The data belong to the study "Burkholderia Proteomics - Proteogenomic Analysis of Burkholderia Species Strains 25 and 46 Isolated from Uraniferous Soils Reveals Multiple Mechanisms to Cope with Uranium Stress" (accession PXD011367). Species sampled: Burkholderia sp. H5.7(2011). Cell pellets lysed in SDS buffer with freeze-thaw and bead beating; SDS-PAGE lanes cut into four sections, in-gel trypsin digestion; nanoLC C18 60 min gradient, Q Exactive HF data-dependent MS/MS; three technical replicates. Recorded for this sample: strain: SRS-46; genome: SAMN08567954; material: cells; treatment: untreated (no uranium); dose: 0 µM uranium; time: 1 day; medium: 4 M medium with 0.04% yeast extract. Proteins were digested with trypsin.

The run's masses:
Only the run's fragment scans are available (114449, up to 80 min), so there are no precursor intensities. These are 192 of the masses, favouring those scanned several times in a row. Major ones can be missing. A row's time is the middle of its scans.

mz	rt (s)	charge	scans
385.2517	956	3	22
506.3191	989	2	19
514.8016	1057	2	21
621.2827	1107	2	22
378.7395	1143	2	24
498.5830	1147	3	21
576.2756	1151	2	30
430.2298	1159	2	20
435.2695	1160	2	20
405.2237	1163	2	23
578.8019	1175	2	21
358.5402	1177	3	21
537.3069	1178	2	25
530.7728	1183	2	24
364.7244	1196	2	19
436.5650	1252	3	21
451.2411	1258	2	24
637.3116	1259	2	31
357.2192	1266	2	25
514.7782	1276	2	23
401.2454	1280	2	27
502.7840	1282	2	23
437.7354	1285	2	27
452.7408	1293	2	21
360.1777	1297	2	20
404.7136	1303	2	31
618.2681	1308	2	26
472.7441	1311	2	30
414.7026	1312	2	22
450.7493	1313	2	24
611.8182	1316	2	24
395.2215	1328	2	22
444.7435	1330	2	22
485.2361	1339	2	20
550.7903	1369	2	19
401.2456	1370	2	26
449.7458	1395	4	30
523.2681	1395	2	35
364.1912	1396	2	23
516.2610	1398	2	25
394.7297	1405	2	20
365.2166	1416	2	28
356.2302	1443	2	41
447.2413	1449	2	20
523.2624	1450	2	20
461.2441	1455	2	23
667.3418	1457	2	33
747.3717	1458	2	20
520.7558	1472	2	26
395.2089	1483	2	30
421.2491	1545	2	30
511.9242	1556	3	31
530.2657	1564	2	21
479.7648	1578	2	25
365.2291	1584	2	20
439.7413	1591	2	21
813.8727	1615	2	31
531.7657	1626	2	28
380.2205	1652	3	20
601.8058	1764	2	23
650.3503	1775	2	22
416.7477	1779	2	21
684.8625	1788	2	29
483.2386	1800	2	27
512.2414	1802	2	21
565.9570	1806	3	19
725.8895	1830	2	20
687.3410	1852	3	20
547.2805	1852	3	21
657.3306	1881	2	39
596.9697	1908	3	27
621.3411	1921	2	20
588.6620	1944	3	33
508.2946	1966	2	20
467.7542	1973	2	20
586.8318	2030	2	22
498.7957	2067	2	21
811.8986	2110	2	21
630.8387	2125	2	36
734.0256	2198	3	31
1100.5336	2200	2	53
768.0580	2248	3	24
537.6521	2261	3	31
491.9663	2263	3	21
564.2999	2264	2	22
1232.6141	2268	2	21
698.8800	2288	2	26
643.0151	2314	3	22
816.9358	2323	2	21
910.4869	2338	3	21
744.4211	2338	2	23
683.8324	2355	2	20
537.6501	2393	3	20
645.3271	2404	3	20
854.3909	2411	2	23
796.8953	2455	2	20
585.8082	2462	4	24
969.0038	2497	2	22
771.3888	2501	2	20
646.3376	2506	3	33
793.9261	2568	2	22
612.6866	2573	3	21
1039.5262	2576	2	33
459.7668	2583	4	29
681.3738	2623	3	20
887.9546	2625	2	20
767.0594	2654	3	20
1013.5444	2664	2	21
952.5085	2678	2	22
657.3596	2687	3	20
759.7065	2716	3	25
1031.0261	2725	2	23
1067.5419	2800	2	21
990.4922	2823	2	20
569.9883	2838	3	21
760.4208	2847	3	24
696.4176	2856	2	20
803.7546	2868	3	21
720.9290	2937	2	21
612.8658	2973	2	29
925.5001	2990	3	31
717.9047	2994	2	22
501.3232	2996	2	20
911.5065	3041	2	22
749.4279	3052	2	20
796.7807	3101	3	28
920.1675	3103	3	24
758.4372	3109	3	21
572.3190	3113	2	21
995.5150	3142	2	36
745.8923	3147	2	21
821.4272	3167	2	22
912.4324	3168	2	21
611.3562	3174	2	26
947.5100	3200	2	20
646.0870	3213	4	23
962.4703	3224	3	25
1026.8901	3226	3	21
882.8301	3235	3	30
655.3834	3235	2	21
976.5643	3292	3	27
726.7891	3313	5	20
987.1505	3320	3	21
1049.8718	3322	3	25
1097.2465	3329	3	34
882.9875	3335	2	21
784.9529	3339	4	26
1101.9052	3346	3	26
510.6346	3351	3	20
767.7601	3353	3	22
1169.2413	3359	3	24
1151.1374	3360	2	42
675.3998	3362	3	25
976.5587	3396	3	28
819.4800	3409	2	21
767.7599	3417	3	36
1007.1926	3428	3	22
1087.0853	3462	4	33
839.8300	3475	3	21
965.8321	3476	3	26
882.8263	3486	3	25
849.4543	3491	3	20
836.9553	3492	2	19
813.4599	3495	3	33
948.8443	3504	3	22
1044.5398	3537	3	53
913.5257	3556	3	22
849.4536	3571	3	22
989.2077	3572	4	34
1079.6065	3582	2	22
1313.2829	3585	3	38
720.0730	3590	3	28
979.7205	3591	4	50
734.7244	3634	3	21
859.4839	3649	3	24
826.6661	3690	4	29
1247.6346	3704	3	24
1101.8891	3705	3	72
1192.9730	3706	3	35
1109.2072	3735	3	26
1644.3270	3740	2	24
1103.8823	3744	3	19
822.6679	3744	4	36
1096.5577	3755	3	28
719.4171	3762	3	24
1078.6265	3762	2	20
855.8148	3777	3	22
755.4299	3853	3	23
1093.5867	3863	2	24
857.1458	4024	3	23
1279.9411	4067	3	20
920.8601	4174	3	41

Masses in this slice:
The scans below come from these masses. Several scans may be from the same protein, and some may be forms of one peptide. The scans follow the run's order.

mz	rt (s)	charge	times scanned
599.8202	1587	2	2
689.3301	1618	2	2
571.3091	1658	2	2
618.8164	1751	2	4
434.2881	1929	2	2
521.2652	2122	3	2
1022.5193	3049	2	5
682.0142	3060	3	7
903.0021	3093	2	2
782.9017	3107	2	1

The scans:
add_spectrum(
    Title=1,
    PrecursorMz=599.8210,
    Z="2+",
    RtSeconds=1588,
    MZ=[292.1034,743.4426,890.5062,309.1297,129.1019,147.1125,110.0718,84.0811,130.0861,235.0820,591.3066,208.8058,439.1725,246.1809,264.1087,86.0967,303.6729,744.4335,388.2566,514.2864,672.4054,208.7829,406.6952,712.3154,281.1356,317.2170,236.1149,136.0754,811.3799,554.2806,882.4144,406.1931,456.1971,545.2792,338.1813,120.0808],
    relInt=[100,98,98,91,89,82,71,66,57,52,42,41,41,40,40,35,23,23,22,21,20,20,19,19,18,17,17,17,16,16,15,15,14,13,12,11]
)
Top hit: (+57.02)-NHFAGQVAAVK (65%); alternatively NH(+57.02)FAGQVAAVK (20%)
The site of the modification is ambiguous.
Source protein: Transporter (BGV66_19485, A0A105F9V3, Burkholderia ubonensis)
Peak labels under the best match: 292.10 -> b2-NH3, 743.44 -> y8, 890.51 -> y9, 309.13 -> b2, 129.10 -> y1-H2O, 147.11 -> y1, 110.07 -> H immonium, 84.08 -> K-NH3 immonium, 130.09 -> y1-NH3, 591.31 -> precursor-NH3^2, 439.17 -> b3-NH3, 246.18 -> y2, 388.26 -> y4, 514.29 -> y10^2, 672.41 -> y7, 712.32 -> b6, 281.14 -> a2, 317.22 -> y3, 811.38 -> b7, 882.41 -> b8, 406.19 -> b7^2, 456.20 -> b3, 120.08 -> F immonium

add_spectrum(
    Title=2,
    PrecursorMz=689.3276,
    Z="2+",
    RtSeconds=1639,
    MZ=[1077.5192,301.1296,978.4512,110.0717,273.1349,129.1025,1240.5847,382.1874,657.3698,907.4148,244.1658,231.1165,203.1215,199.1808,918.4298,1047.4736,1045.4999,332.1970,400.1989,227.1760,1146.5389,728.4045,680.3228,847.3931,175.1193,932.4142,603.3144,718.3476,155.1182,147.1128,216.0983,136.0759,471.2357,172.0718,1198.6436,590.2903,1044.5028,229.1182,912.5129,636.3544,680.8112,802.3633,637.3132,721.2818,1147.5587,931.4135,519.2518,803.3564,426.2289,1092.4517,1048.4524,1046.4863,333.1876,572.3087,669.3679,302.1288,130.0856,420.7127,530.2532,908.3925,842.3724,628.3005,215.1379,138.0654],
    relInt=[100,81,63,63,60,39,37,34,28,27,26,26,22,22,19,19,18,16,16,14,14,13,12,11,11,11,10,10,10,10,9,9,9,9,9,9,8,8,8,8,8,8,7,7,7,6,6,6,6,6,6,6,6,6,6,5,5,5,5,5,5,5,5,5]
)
Top hit: VMVEAEQAADASR as its M+1 isotope (99%)
Source protein: Phosphoglucosamine mutase (glmM, A0A102KNI0, Burkholderia ubonensis)
Peak labels: 231.12 -> b2, 203.12 -> a2, 918.43 -> y9, 1047.47 -> y10, 1146.54 -> y11, 847.39 -> y8, 175.12 -> y1, 718.35 -> y7, 590.29 -> y6, 519.25 -> y5, 333.19 -> y3

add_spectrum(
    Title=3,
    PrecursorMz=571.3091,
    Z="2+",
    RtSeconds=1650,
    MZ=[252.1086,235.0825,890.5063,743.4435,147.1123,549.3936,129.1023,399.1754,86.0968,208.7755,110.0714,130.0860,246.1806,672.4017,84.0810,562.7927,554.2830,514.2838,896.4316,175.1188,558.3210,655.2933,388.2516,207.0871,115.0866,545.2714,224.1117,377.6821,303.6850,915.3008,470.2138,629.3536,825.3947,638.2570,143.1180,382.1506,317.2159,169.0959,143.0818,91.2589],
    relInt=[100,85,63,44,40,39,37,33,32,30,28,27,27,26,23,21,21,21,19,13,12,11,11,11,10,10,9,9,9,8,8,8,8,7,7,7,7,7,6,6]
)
Top hit: NHFAGQVAAVK (99%)
Source protein: Transporter (BGV66_19485, A0A105F9V3, Burkholderia ubonensis)
Peak labels: 252.11 -> b2, 235.08 -> b2-NH3, 890.51 -> y9, 743.44 -> y8, 147.11 -> y1, 129.10 -> y1-H2O, 399.18 -> b3, 110.07 -> H immonium, 130.09 -> y1-NH3, 246.18 -> y2, 672.40 -> y7, 84.08 -> K-NH3 immonium, 562.79 -> precursor-NH3^2, 514.28 -> y10^2, 896.43 -> b9, 655.29 -> b6, 388.25 -> y4, 115.09 -> internal AA-CO, 224.11 -> a2, 377.68 -> b7^2, 470.21 -> b4, 825.39 -> b8, 382.15 -> b3-NH3, 317.22 -> y3, 143.08 -> internal AA

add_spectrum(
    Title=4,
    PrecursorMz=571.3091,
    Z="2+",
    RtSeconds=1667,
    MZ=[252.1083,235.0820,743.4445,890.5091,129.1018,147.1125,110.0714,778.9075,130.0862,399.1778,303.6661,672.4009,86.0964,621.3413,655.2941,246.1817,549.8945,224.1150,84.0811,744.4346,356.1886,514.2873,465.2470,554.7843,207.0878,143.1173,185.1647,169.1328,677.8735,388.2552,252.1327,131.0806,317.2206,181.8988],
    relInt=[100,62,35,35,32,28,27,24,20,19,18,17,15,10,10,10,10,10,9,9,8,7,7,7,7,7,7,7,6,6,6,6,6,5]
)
The same precursor as scan 3 and at about the same time. Recurring here: scan 3's y1, y2, y3, y4, y7, y8, y9 and y10^2.
Top hit: NHFAGQVAAVK (99%)
Source protein: Transporter (BGV66_19485, A0A105F9V3, Burkholderia ubonensis)
Peak labels: 252.11 -> b2, 235.08 -> b2-NH3, 743.44 -> y8, 890.51 -> y9, 129.10 -> y1-H2O, 147.11 -> y1, 110.07 -> H immonium, 130.09 -> y1-NH3, 399.18 -> b3, 672.40 -> y7, 655.29 -> b6, 246.18 -> y2, 224.12 -> a2, 84.08 -> K-NH3 immonium, 514.29 -> y10^2, 388.26 -> y4, 317.22 -> y3

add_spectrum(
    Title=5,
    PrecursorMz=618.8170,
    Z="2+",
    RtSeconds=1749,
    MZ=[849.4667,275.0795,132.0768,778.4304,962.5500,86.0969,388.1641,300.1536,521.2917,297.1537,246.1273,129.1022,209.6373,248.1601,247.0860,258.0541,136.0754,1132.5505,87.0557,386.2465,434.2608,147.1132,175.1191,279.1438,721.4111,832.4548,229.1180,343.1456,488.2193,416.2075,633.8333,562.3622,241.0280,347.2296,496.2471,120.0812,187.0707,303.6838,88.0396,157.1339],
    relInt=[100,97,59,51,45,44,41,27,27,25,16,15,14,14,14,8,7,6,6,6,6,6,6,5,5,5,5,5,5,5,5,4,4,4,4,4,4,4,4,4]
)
Top hit: NC(+57.02)IAGTVSSVTK (99%)
Source protein: Transporter (BGV66_19485, A0A105F9V3, Burkholderia ubonensis)
Peak labels: 849.47 -> y9, 275.08 -> b2, 778.43 -> y8, 962.55 -> y10, 86.10 -> L/I immonium, 388.16 -> b3, 521.29 -> y5, 129.10 -> y1-H2O, 248.16 -> y2, 247.09 -> a2, 258.05 -> b2-NH3, 87.06 -> a1, 434.26 -> y4, 147.11 -> y1, 721.41 -> y7, 347.23 -> y3

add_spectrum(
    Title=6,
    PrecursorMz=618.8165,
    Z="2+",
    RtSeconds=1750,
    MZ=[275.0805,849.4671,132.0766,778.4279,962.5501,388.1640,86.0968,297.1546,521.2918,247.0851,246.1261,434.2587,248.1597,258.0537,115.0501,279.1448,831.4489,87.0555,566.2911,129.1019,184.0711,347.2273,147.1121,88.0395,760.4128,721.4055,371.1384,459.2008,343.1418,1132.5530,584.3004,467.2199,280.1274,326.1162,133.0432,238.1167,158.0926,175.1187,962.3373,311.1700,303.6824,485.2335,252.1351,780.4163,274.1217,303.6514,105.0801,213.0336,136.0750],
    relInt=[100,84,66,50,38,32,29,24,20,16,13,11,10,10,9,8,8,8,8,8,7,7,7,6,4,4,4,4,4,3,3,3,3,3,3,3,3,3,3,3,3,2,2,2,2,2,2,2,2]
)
Same precursor as scan 5 and at about the same time. The peaks in common include scan 5's y2, y3, y4, y5, y7, y8, y9 and y10.
Top hit: NC(+57.02)IAGTVSSVTK (99%)
Source protein: Transporter (BGV66_19485, A0A105F9V3, Burkholderia ubonensis)
Peak labels: 275.08 -> b2, 849.47 -> y9, 778.43 -> y8, 962.55 -> y10, 388.16 -> b3, 86.10 -> L/I immonium, 521.29 -> y5, 247.09 -> a2, 246.13 -> internal C(+57.02)I-CO, 434.26 -> y4, 248.16 -> y2, 258.05 -> b2-NH3, 831.45 -> y9-H2O, 87.06 -> a1, 129.10 -> y1-H2O, 347.23 -> y3, 147.11 -> y1, 760.41 -> y8-H2O, 721.41 -> y7, 371.14 -> b3-NH3, 459.20 -> b4, 133.04 -> C(cam) immonium, 274.12 -> internal C(+57.02)I

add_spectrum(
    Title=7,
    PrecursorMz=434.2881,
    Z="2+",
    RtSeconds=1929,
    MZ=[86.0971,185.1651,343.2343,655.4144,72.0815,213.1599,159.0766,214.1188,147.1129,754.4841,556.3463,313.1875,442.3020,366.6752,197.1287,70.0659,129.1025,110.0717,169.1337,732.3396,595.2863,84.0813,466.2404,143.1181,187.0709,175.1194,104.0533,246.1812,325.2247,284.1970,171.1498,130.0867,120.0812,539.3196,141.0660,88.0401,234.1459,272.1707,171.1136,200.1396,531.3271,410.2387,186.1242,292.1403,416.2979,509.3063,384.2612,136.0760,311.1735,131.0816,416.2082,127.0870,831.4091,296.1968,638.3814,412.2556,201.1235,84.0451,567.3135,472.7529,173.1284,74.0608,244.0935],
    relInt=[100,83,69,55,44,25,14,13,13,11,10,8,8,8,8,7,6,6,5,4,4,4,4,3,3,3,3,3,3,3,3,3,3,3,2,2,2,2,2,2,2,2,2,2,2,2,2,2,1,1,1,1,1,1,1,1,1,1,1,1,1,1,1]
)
Top hit: LVVNVPVK (99%)
Source protein: Porin (WK67_34160, A0AAU8UMH3, Burkholderia ubonensis)
Peak labels: 86.10 -> L/I immonium, 185.17 -> a2, 343.23 -> y3, 655.41 -> y6, 72.08 -> V immonium, 213.16 -> b2, 214.12 -> internal VN, 147.11 -> y1, 754.48 -> y7, 556.35 -> y5, 313.19 -> internal VVN, 442.30 -> y4, 197.13 -> internal VP, 70.07 -> P immonium, 129.10 -> y1-H2O, 169.13 -> internal VP-CO, 84.08 -> K-NH3 immonium, 246.18 -> y2, 325.22 -> y3-H2O, 130.09 -> y1-NH3, 539.32 -> y5-NH3, 410.24 -> internal VNVP, 186.12 -> internal VN-CO, 311.17 -> internal NVP, 296.20 -> internal VPV, 638.38 -> y6-NH3, 412.26 -> internal VVNV
Probably mixed in: DAGLLVHEAGYR [z=3] - 175.12 -> y1, 187.07 -> b2, 244.09 -> b3, 466.24 -> y4, 595.29 -> y5, 732.34 -> y6, 831.41 -> y7

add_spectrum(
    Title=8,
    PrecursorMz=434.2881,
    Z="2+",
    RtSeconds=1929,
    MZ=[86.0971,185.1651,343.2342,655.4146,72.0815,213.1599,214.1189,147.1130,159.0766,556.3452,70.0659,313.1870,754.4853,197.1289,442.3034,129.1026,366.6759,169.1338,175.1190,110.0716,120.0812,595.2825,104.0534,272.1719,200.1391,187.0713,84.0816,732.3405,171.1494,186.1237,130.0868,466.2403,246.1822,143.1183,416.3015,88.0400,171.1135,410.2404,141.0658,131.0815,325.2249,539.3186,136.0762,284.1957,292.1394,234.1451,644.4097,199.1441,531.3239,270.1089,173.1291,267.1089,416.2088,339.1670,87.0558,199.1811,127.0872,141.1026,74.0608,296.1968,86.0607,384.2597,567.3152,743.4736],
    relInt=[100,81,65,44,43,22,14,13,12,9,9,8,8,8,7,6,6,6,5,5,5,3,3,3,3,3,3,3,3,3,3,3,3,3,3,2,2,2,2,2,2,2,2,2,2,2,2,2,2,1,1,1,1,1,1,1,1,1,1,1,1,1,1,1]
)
The same precursor as scan 7 and at about the same time. The peaks in common include scan 7's b2, y1, y2, y3, y4, y5, y6 and y7.
Top hit: LVVNVPVK (99%)
Source protein: Porin (WK67_34160, A0AAU8UMH3, Burkholderia ubonensis)
Peak labels: 86.10 -> L/I immonium, 185.17 -> a2, 343.23 -> y3, 655.41 -> y6, 72.08 -> V immonium, 213.16 -> b2, 214.12 -> internal VN, 147.11 -> y1, 556.35 -> y5, 70.07 -> P immonium, 313.19 -> internal VVN, 754.49 -> y7, 197.13 -> internal VP, 442.30 -> y4, 129.10 -> y1-H2O, 169.13 -> internal VP-CO, 84.08 -> K-NH3 immonium, 171.15 -> internal VV-CO, 186.12 -> internal VN-CO, 130.09 -> y1-NH3, 246.18 -> y2, 410.24 -> internal VNVP, 325.22 -> y3-H2O, 539.32 -> y5-NH3, 199.14 -> internal VV, 87.06 -> N immonium, 296.20 -> internal VPV
Probably mixed in: GTMGPDVIDIRK [z=3] - 159.08 -> b2, 416.30 -> y3, 531.32 -> y4, 644.41 -> y5, 743.47 -> y6

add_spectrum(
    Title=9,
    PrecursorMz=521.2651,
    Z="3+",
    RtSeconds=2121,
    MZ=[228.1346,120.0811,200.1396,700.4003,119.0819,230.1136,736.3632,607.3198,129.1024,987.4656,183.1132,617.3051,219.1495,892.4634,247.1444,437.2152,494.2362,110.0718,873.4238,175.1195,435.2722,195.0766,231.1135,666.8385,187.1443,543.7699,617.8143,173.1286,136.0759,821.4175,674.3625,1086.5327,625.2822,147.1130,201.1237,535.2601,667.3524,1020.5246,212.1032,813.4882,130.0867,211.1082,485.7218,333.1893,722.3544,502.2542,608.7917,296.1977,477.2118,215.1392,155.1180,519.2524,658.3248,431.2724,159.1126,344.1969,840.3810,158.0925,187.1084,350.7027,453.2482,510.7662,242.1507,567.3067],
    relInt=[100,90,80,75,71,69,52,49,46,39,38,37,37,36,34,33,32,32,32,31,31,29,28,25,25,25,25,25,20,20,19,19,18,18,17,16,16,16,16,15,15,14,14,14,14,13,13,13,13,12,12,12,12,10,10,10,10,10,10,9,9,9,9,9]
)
Top hit: TQVFVNHEGDLFR (99%)
Source protein: Deoxyguanosinetriphosphate triphosphohydrolase-like protein (dgt, A0AA88ZB54, Burkholderia cepacia)
Peak labels: 228.13 -> internal QV, 120.08 -> F immonium, 200.14 -> internal QV-CO, 230.11 -> b2, 736.36 -> y6, 607.32 -> y5, 987.47 -> y8, 617.31 -> y10^2, 219.15 -> internal VF-CO, 247.14 -> internal VF, 437.22 -> y7^2, 494.24 -> y8^2, 110.07 -> H immonium, 873.42 -> y7, 175.12 -> y1, 435.27 -> y3, 666.84 -> y11^2, 543.77 -> y9^2, 1086.53 -> y9, 535.26 -> y9-NH3^2, 212.10 -> b2-H2O, 485.72 -> y8-NH3^2, 722.35 -> y12-NH3^2, 608.79 -> y10-NH3^2, 658.32 -> y11-NH3^2, 158.09 -> y1-NH3

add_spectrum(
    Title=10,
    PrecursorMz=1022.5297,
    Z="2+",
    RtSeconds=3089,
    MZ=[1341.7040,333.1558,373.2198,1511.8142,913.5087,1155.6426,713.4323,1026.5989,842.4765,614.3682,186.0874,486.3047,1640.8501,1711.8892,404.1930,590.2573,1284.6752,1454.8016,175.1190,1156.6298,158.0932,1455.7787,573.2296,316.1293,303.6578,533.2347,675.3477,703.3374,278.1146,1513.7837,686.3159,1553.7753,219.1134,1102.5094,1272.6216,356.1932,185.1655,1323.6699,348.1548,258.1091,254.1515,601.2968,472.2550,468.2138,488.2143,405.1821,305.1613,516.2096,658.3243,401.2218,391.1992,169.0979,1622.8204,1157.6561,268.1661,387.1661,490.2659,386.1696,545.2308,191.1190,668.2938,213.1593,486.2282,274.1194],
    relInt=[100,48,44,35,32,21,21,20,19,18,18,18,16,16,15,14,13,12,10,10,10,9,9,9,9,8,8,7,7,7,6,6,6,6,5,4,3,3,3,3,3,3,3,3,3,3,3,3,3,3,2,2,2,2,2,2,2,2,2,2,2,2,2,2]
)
Top hit: NAFAEGIGEELAEVQLPTR (99%)
Source protein: 4-diphosphocytidyl-2-C-methyl-D-erythritol kinase (ispE, A0A8I1AY55, Burkholderia cepacia)
Peak labels: 1341.70 -> y12, 333.16 -> b3, 373.22 -> y3, 1511.81 -> y14, 913.51 -> y8, 1155.64 -> y10, 713.43 -> y6, 1026.60 -> y9, 842.48 -> y7, 614.37 -> y5, 186.09 -> b2, 486.30 -> y4, 1640.85 -> y15, 1711.89 -> y16, 404.19 -> b4, 590.26 -> b6, 1284.68 -> y11, 175.12 -> y1, 158.09 -> a2, 573.23 -> b6-NH3, 316.13 -> b3-NH3, 533.23 -> b5, 675.35 -> a7, 703.34 -> b7, 686.32 -> b7-NH3, 219.11 -> internal AF, 356.19 -> y3-NH3, 348.15 -> internal FAE, 258.11 -> internal AEG, 305.16 -> a3, 516.21 -> b5-NH3, 387.17 -> b4-NH3, 191.12 -> internal AF-CO

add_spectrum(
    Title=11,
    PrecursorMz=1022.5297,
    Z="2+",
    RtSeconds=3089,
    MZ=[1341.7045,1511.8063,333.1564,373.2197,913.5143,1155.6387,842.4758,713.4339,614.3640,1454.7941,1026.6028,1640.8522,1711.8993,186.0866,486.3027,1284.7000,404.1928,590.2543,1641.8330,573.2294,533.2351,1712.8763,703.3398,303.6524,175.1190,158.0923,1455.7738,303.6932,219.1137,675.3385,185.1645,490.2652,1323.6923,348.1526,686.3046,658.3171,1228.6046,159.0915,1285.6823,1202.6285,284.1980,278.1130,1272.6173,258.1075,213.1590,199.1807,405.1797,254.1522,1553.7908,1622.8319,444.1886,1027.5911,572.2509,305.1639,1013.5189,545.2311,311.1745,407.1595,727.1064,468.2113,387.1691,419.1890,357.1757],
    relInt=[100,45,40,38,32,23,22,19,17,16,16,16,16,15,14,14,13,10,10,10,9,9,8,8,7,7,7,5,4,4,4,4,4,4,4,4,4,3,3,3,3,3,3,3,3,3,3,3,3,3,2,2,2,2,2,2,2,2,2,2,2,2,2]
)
Same precursor as scan 10 and at about the same time. Recurring here: that scan's y8, y9, y10, y11, y12, y14, y15 and y16.
Top hit: NAFAEGIGEELAEVQLPTR (99%)
Source protein: 4-diphosphocytidyl-2-C-methyl-D-erythritol kinase (ispE, A0A8I1AY55, Burkholderia cepacia)
Peak labels: 1341.70 -> y12, 1511.81 -> y14, 333.16 -> b3, 373.22 -> y3, 913.51 -> y8, 1155.64 -> y10, 842.48 -> y7, 713.43 -> y6, 614.36 -> y5, 1454.79 -> y13, 1026.60 -> y9, 1640.85 -> y15, 1711.90 -> y16, 186.09 -> b2, 486.30 -> y4, 1284.70 -> y11, 404.19 -> b4, 590.25 -> b6, 573.23 -> b6-NH3, 533.24 -> b5, 703.34 -> b7, 175.12 -> y1, 158.09 -> a2, 219.11 -> internal AF, 1323.69 -> y12-H2O, 686.30 -> b7-NH3, 258.11 -> internal AEG, 405.18 -> internal FAEG, 1622.83 -> y15-H2O, 572.25 -> b6-H2O, 305.16 -> a3, 1013.52 -> precursor-H2O^2, 387.17 -> b4-NH3, 357.18 -> internal EVQ

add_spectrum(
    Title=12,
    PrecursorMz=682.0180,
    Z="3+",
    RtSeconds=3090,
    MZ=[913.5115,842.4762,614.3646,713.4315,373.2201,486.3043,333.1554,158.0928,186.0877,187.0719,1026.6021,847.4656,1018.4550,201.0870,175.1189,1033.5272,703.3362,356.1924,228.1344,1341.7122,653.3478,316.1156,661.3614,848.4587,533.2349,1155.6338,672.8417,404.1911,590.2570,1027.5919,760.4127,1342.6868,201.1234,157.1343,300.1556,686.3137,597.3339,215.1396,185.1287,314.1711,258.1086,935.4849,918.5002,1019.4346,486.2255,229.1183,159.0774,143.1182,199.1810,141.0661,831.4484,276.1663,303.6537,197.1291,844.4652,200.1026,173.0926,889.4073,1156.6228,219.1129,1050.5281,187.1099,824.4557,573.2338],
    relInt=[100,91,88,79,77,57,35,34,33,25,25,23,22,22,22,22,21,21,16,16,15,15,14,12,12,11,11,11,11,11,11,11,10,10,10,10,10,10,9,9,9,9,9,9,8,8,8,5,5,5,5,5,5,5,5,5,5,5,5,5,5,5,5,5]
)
The same neutral mass as scan 10, in a different charge state and at about the same time. Shared peaks include that scan's y4, y5, y6, y7, y8, y9, y10 and y12.
Top hit: NAFAEGIGEELAEVQLPTR (99%)
Source protein: 4-diphosphocytidyl-2-C-methyl-D-erythritol kinase (ispE, A0A8I1AY55, Burkholderia cepacia)
Peak labels: 913.51 -> y8, 842.48 -> y7, 614.36 -> y5, 713.43 -> y6, 373.22 -> y3, 486.30 -> y4, 333.16 -> b3, 158.09 -> a2, 186.09 -> b2, 187.07 -> internal EG, 1026.60 -> y9, 1018.46 -> b10, 201.09 -> internal AE, 175.12 -> y1, 703.34 -> b7, 356.19 -> y3-NH3, 228.13 -> internal VQ, 1341.71 -> y12, 316.12 -> internal GEE, 533.23 -> b5, 1155.63 -> y10, 404.19 -> b4, 590.26 -> b6, 201.12 -> internal EV-CO, 157.13 -> internal LA-CO, 300.16 -> internal EGI, 686.31 -> b7-NH3, 597.33 -> y5-NH3, 185.13 -> internal LA, 314.17 -> internal ELA, 258.11 -> internal AEG, 229.12 -> internal EV, 159.08 -> internal EG-CO, 276.17 -> y2, 173.09 -> internal AE-CO, 889.41 -> b9, 219.11 -> internal AF, 187.11 -> y3^2, 824.46 -> y7-H2O, 573.23 -> b6-NH3

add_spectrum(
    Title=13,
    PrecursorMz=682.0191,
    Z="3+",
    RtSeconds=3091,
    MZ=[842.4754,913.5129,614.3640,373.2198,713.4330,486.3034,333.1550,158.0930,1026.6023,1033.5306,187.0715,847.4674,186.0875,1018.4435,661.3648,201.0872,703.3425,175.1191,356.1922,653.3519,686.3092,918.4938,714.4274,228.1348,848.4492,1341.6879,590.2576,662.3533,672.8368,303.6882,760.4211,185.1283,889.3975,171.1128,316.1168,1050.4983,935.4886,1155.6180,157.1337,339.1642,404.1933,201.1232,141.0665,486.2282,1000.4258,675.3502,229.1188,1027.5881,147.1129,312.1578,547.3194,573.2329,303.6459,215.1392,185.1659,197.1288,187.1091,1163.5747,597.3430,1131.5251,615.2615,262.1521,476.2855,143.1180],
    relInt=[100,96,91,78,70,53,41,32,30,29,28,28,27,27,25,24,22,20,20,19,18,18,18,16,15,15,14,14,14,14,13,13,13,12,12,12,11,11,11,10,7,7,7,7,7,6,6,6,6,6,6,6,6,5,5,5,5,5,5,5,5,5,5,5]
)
The same precursor as scan 12 and at about the same time. Shared peaks include scan 12's y3, y4, y5, y6, y7, y8, y9 and y12.
Top hit: NAFAEGIGEELAEVQLPTR (99%)
Source protein: 4-diphosphocytidyl-2-C-methyl-D-erythritol kinase (ispE, A0A8I1AY55, Burkholderia cepacia)
Peak labels: 842.48 -> y7, 913.51 -> y8, 614.36 -> y5, 373.22 -> y3, 713.43 -> y6, 486.30 -> y4, 333.16 -> b3, 158.09 -> a2, 1026.60 -> y9, 187.07 -> internal EG, 186.09 -> b2, 1018.44 -> b10, 201.09 -> internal AE, 703.34 -> b7, 175.12 -> y1, 356.19 -> y3-NH3, 686.31 -> b7-NH3, 228.13 -> internal VQ, 1341.69 -> y12, 590.26 -> b6, 662.35 -> y12-H2O^2, 185.13 -> internal LA, 889.40 -> b9, 171.11 -> internal GI, 316.12 -> internal GEE, 157.13 -> internal LA-CO, 404.19 -> b4, 201.12 -> internal EV-CO, 1000.43 -> b10-H2O, 675.35 -> a7, 229.12 -> internal EV, 573.23 -> b6-NH3, 597.34 -> y5-NH3, 1131.53 -> b11, 143.12 -> internal GI-CO

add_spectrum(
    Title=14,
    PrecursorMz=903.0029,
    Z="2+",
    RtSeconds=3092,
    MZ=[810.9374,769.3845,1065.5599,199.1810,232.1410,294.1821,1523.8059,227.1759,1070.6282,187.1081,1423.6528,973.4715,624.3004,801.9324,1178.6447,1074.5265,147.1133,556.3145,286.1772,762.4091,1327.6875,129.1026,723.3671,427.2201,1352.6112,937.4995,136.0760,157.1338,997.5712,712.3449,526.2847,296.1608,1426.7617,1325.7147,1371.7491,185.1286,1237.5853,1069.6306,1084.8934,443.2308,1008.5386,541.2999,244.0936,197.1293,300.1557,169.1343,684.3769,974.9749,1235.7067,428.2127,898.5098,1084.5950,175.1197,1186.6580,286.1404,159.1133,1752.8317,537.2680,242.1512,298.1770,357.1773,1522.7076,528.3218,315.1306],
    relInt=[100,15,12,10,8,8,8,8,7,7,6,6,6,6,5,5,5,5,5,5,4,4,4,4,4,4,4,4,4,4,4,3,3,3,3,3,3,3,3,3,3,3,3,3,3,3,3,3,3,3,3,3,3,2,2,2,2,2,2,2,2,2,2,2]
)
Top hit: ALPPTFLGATIVSNEFK (50%); alternatively ALPPTFLGATLVSNEFK (50%)
These differ only by I and L, which have the same mass.
Source protein: Porin (WK67_34160, A0AAU8UMH3, Burkholderia ubonensis)
Peak labels under the best match: 810.94 -> y15^2, 1065.56 -> y10, 294.18 -> y2, 1523.81 -> y14, 187.11 -> internal VS, 624.30 -> y5, 801.93 -> y15-H2O^2, 1178.64 -> y11, 147.11 -> y1, 556.31 -> internal PPTFL, 286.18 -> internal ATI, 762.41 -> y14^2, 129.10 -> y1-H2O, 723.37 -> y6, 937.50 -> y8, 157.13 -> a2, 296.16 -> internal PPT, 1426.76 -> y13, 1325.71 -> y12, 185.13 -> b2, 443.23 -> internal PPTF, 1008.54 -> y9, 244.09 -> internal NE, 159.11 -> internal VS-CO, 537.27 -> y4, 242.15 -> internal LGA

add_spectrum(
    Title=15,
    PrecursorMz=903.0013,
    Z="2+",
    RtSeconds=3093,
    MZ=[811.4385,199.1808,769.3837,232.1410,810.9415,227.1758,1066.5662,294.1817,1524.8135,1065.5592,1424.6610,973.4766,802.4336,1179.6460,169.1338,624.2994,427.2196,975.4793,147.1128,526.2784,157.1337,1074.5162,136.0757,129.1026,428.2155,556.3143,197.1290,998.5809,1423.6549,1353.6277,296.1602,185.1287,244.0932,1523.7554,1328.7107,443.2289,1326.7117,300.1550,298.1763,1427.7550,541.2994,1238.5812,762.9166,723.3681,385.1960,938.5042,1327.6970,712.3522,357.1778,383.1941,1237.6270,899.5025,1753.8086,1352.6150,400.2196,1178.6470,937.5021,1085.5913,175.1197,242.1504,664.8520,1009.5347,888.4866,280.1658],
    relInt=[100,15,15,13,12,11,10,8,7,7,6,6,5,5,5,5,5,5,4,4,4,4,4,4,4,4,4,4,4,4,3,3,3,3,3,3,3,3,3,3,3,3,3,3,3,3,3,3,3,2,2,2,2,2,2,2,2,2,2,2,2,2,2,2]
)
Top hit: ALPPTFLGATIVSNEFK (50%); alternatively ALPPTFLGATLVSNEFK (50%)
These differ only by I and L, which have the same mass.
Source protein: Porin (WK67_34160, A0AAU8UMH3, Burkholderia ubonensis)
Peak labels under the best match: 810.94 -> y15^2, 294.18 -> y2, 1065.56 -> y10, 624.30 -> y5, 147.11 -> y1, 157.13 -> a2, 129.10 -> y1-H2O, 185.13 -> b2, 723.37 -> y6, 1178.65 -> y11, 937.50 -> y8

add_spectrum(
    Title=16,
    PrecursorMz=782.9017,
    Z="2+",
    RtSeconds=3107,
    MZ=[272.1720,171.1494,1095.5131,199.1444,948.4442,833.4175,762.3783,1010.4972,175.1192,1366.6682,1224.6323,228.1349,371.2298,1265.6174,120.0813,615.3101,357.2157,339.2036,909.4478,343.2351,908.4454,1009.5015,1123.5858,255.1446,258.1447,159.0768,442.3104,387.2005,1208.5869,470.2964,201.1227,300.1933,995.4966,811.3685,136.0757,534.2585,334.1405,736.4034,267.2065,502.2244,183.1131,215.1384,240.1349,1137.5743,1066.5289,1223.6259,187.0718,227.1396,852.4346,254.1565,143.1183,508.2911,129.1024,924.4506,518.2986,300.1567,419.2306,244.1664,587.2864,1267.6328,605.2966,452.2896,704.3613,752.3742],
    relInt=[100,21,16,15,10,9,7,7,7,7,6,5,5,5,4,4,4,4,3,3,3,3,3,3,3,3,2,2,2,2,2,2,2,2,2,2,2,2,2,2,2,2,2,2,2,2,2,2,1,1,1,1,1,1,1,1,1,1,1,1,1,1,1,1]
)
Top hit: VVTGLFDAFIDDPR (99%)
Source protein: Deoxyguanosinetriphosphate triphosphohydrolase-like protein (dgt, A0AA88ZB54, Burkholderia cepacia)
Peak labels: 272.17 -> y2, 171.15 -> a2, 1095.51 -> y9, 199.14 -> b2, 948.44 -> y8, 833.42 -> y7, 762.38 -> y6, 175.12 -> y1, 1366.67 -> y12, 371.23 -> internal VTGL, 1265.62 -> y11, 120.08 -> F immonium, 615.31 -> y5, 357.22 -> b4, 339.20 -> b4-H2O, 255.14 -> y2-NH3, 258.14 -> internal VTG, 159.08 -> internal TG, 387.20 -> y3, 1208.59 -> y10, 470.30 -> b5, 201.12 -> internal VT, 300.19 -> b3, 334.14 -> internal FDA, 502.22 -> y4, 183.11 -> internal VT-H2O, 240.13 -> internal VTG-H2O, 187.07 -> internal DA, 419.23 -> internal TGLF, 452.29 -> b5-H2O

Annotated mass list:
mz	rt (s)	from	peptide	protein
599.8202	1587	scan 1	(+57.02)-NHFAGQVAAVK (site uncertain)	Transporter (A0A105F9V3)
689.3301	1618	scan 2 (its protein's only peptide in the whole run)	VMVEAEQAADASR as its M+1 isotope	glmM (rests on one peptide)
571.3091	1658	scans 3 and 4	NHFAGQVAAVK	Transporter (A0A105F9V3)
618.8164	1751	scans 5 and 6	NC(+57.02)IAGTVSSVTK	Transporter (A0A105F9V3)
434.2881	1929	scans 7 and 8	LVVNVPVK	Porin (A0AAU8UMH3)
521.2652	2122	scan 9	TQVFVNHEGDLFR	dgt
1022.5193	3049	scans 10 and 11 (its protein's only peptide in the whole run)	NAFAEGIGEELAEVQLPTR	ispE (rests on one peptide)
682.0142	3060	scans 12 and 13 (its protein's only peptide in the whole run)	NAFAEGIGEELAEVQLPTR	ispE (rests on one peptide)
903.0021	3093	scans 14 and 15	ALPPTFLGATIVSNEFK (I or L uncertain)	Porin (A0AAU8UMH3)
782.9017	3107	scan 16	VVTGLFDAFIDDPR	dgt

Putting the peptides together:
- Scans 1, 3, 4, 5 and 6: 2 peptides of Transporter (BGV66_19485, A0A105F9V3, Burkholderia ubonensis). These scans cover residues 7-17 and 79-90 of its 141 residues.
- Scans 7, 8, 14 and 15: 2 peptides of Porin (WK67_34160, A0AAU8UMH3, Burkholderia ubonensis). These scans cover residues 202-218 and 475-482 of its 484 residues.
- Scans 9 and 16: 2 peptides of Deoxyguanosinetriphosphate triphosphohydrolase-like protein (dgt, A0AA88ZB54, Burkholderia cepacia). These scans cover residues 79-91 and 346-359 of its 402 residues.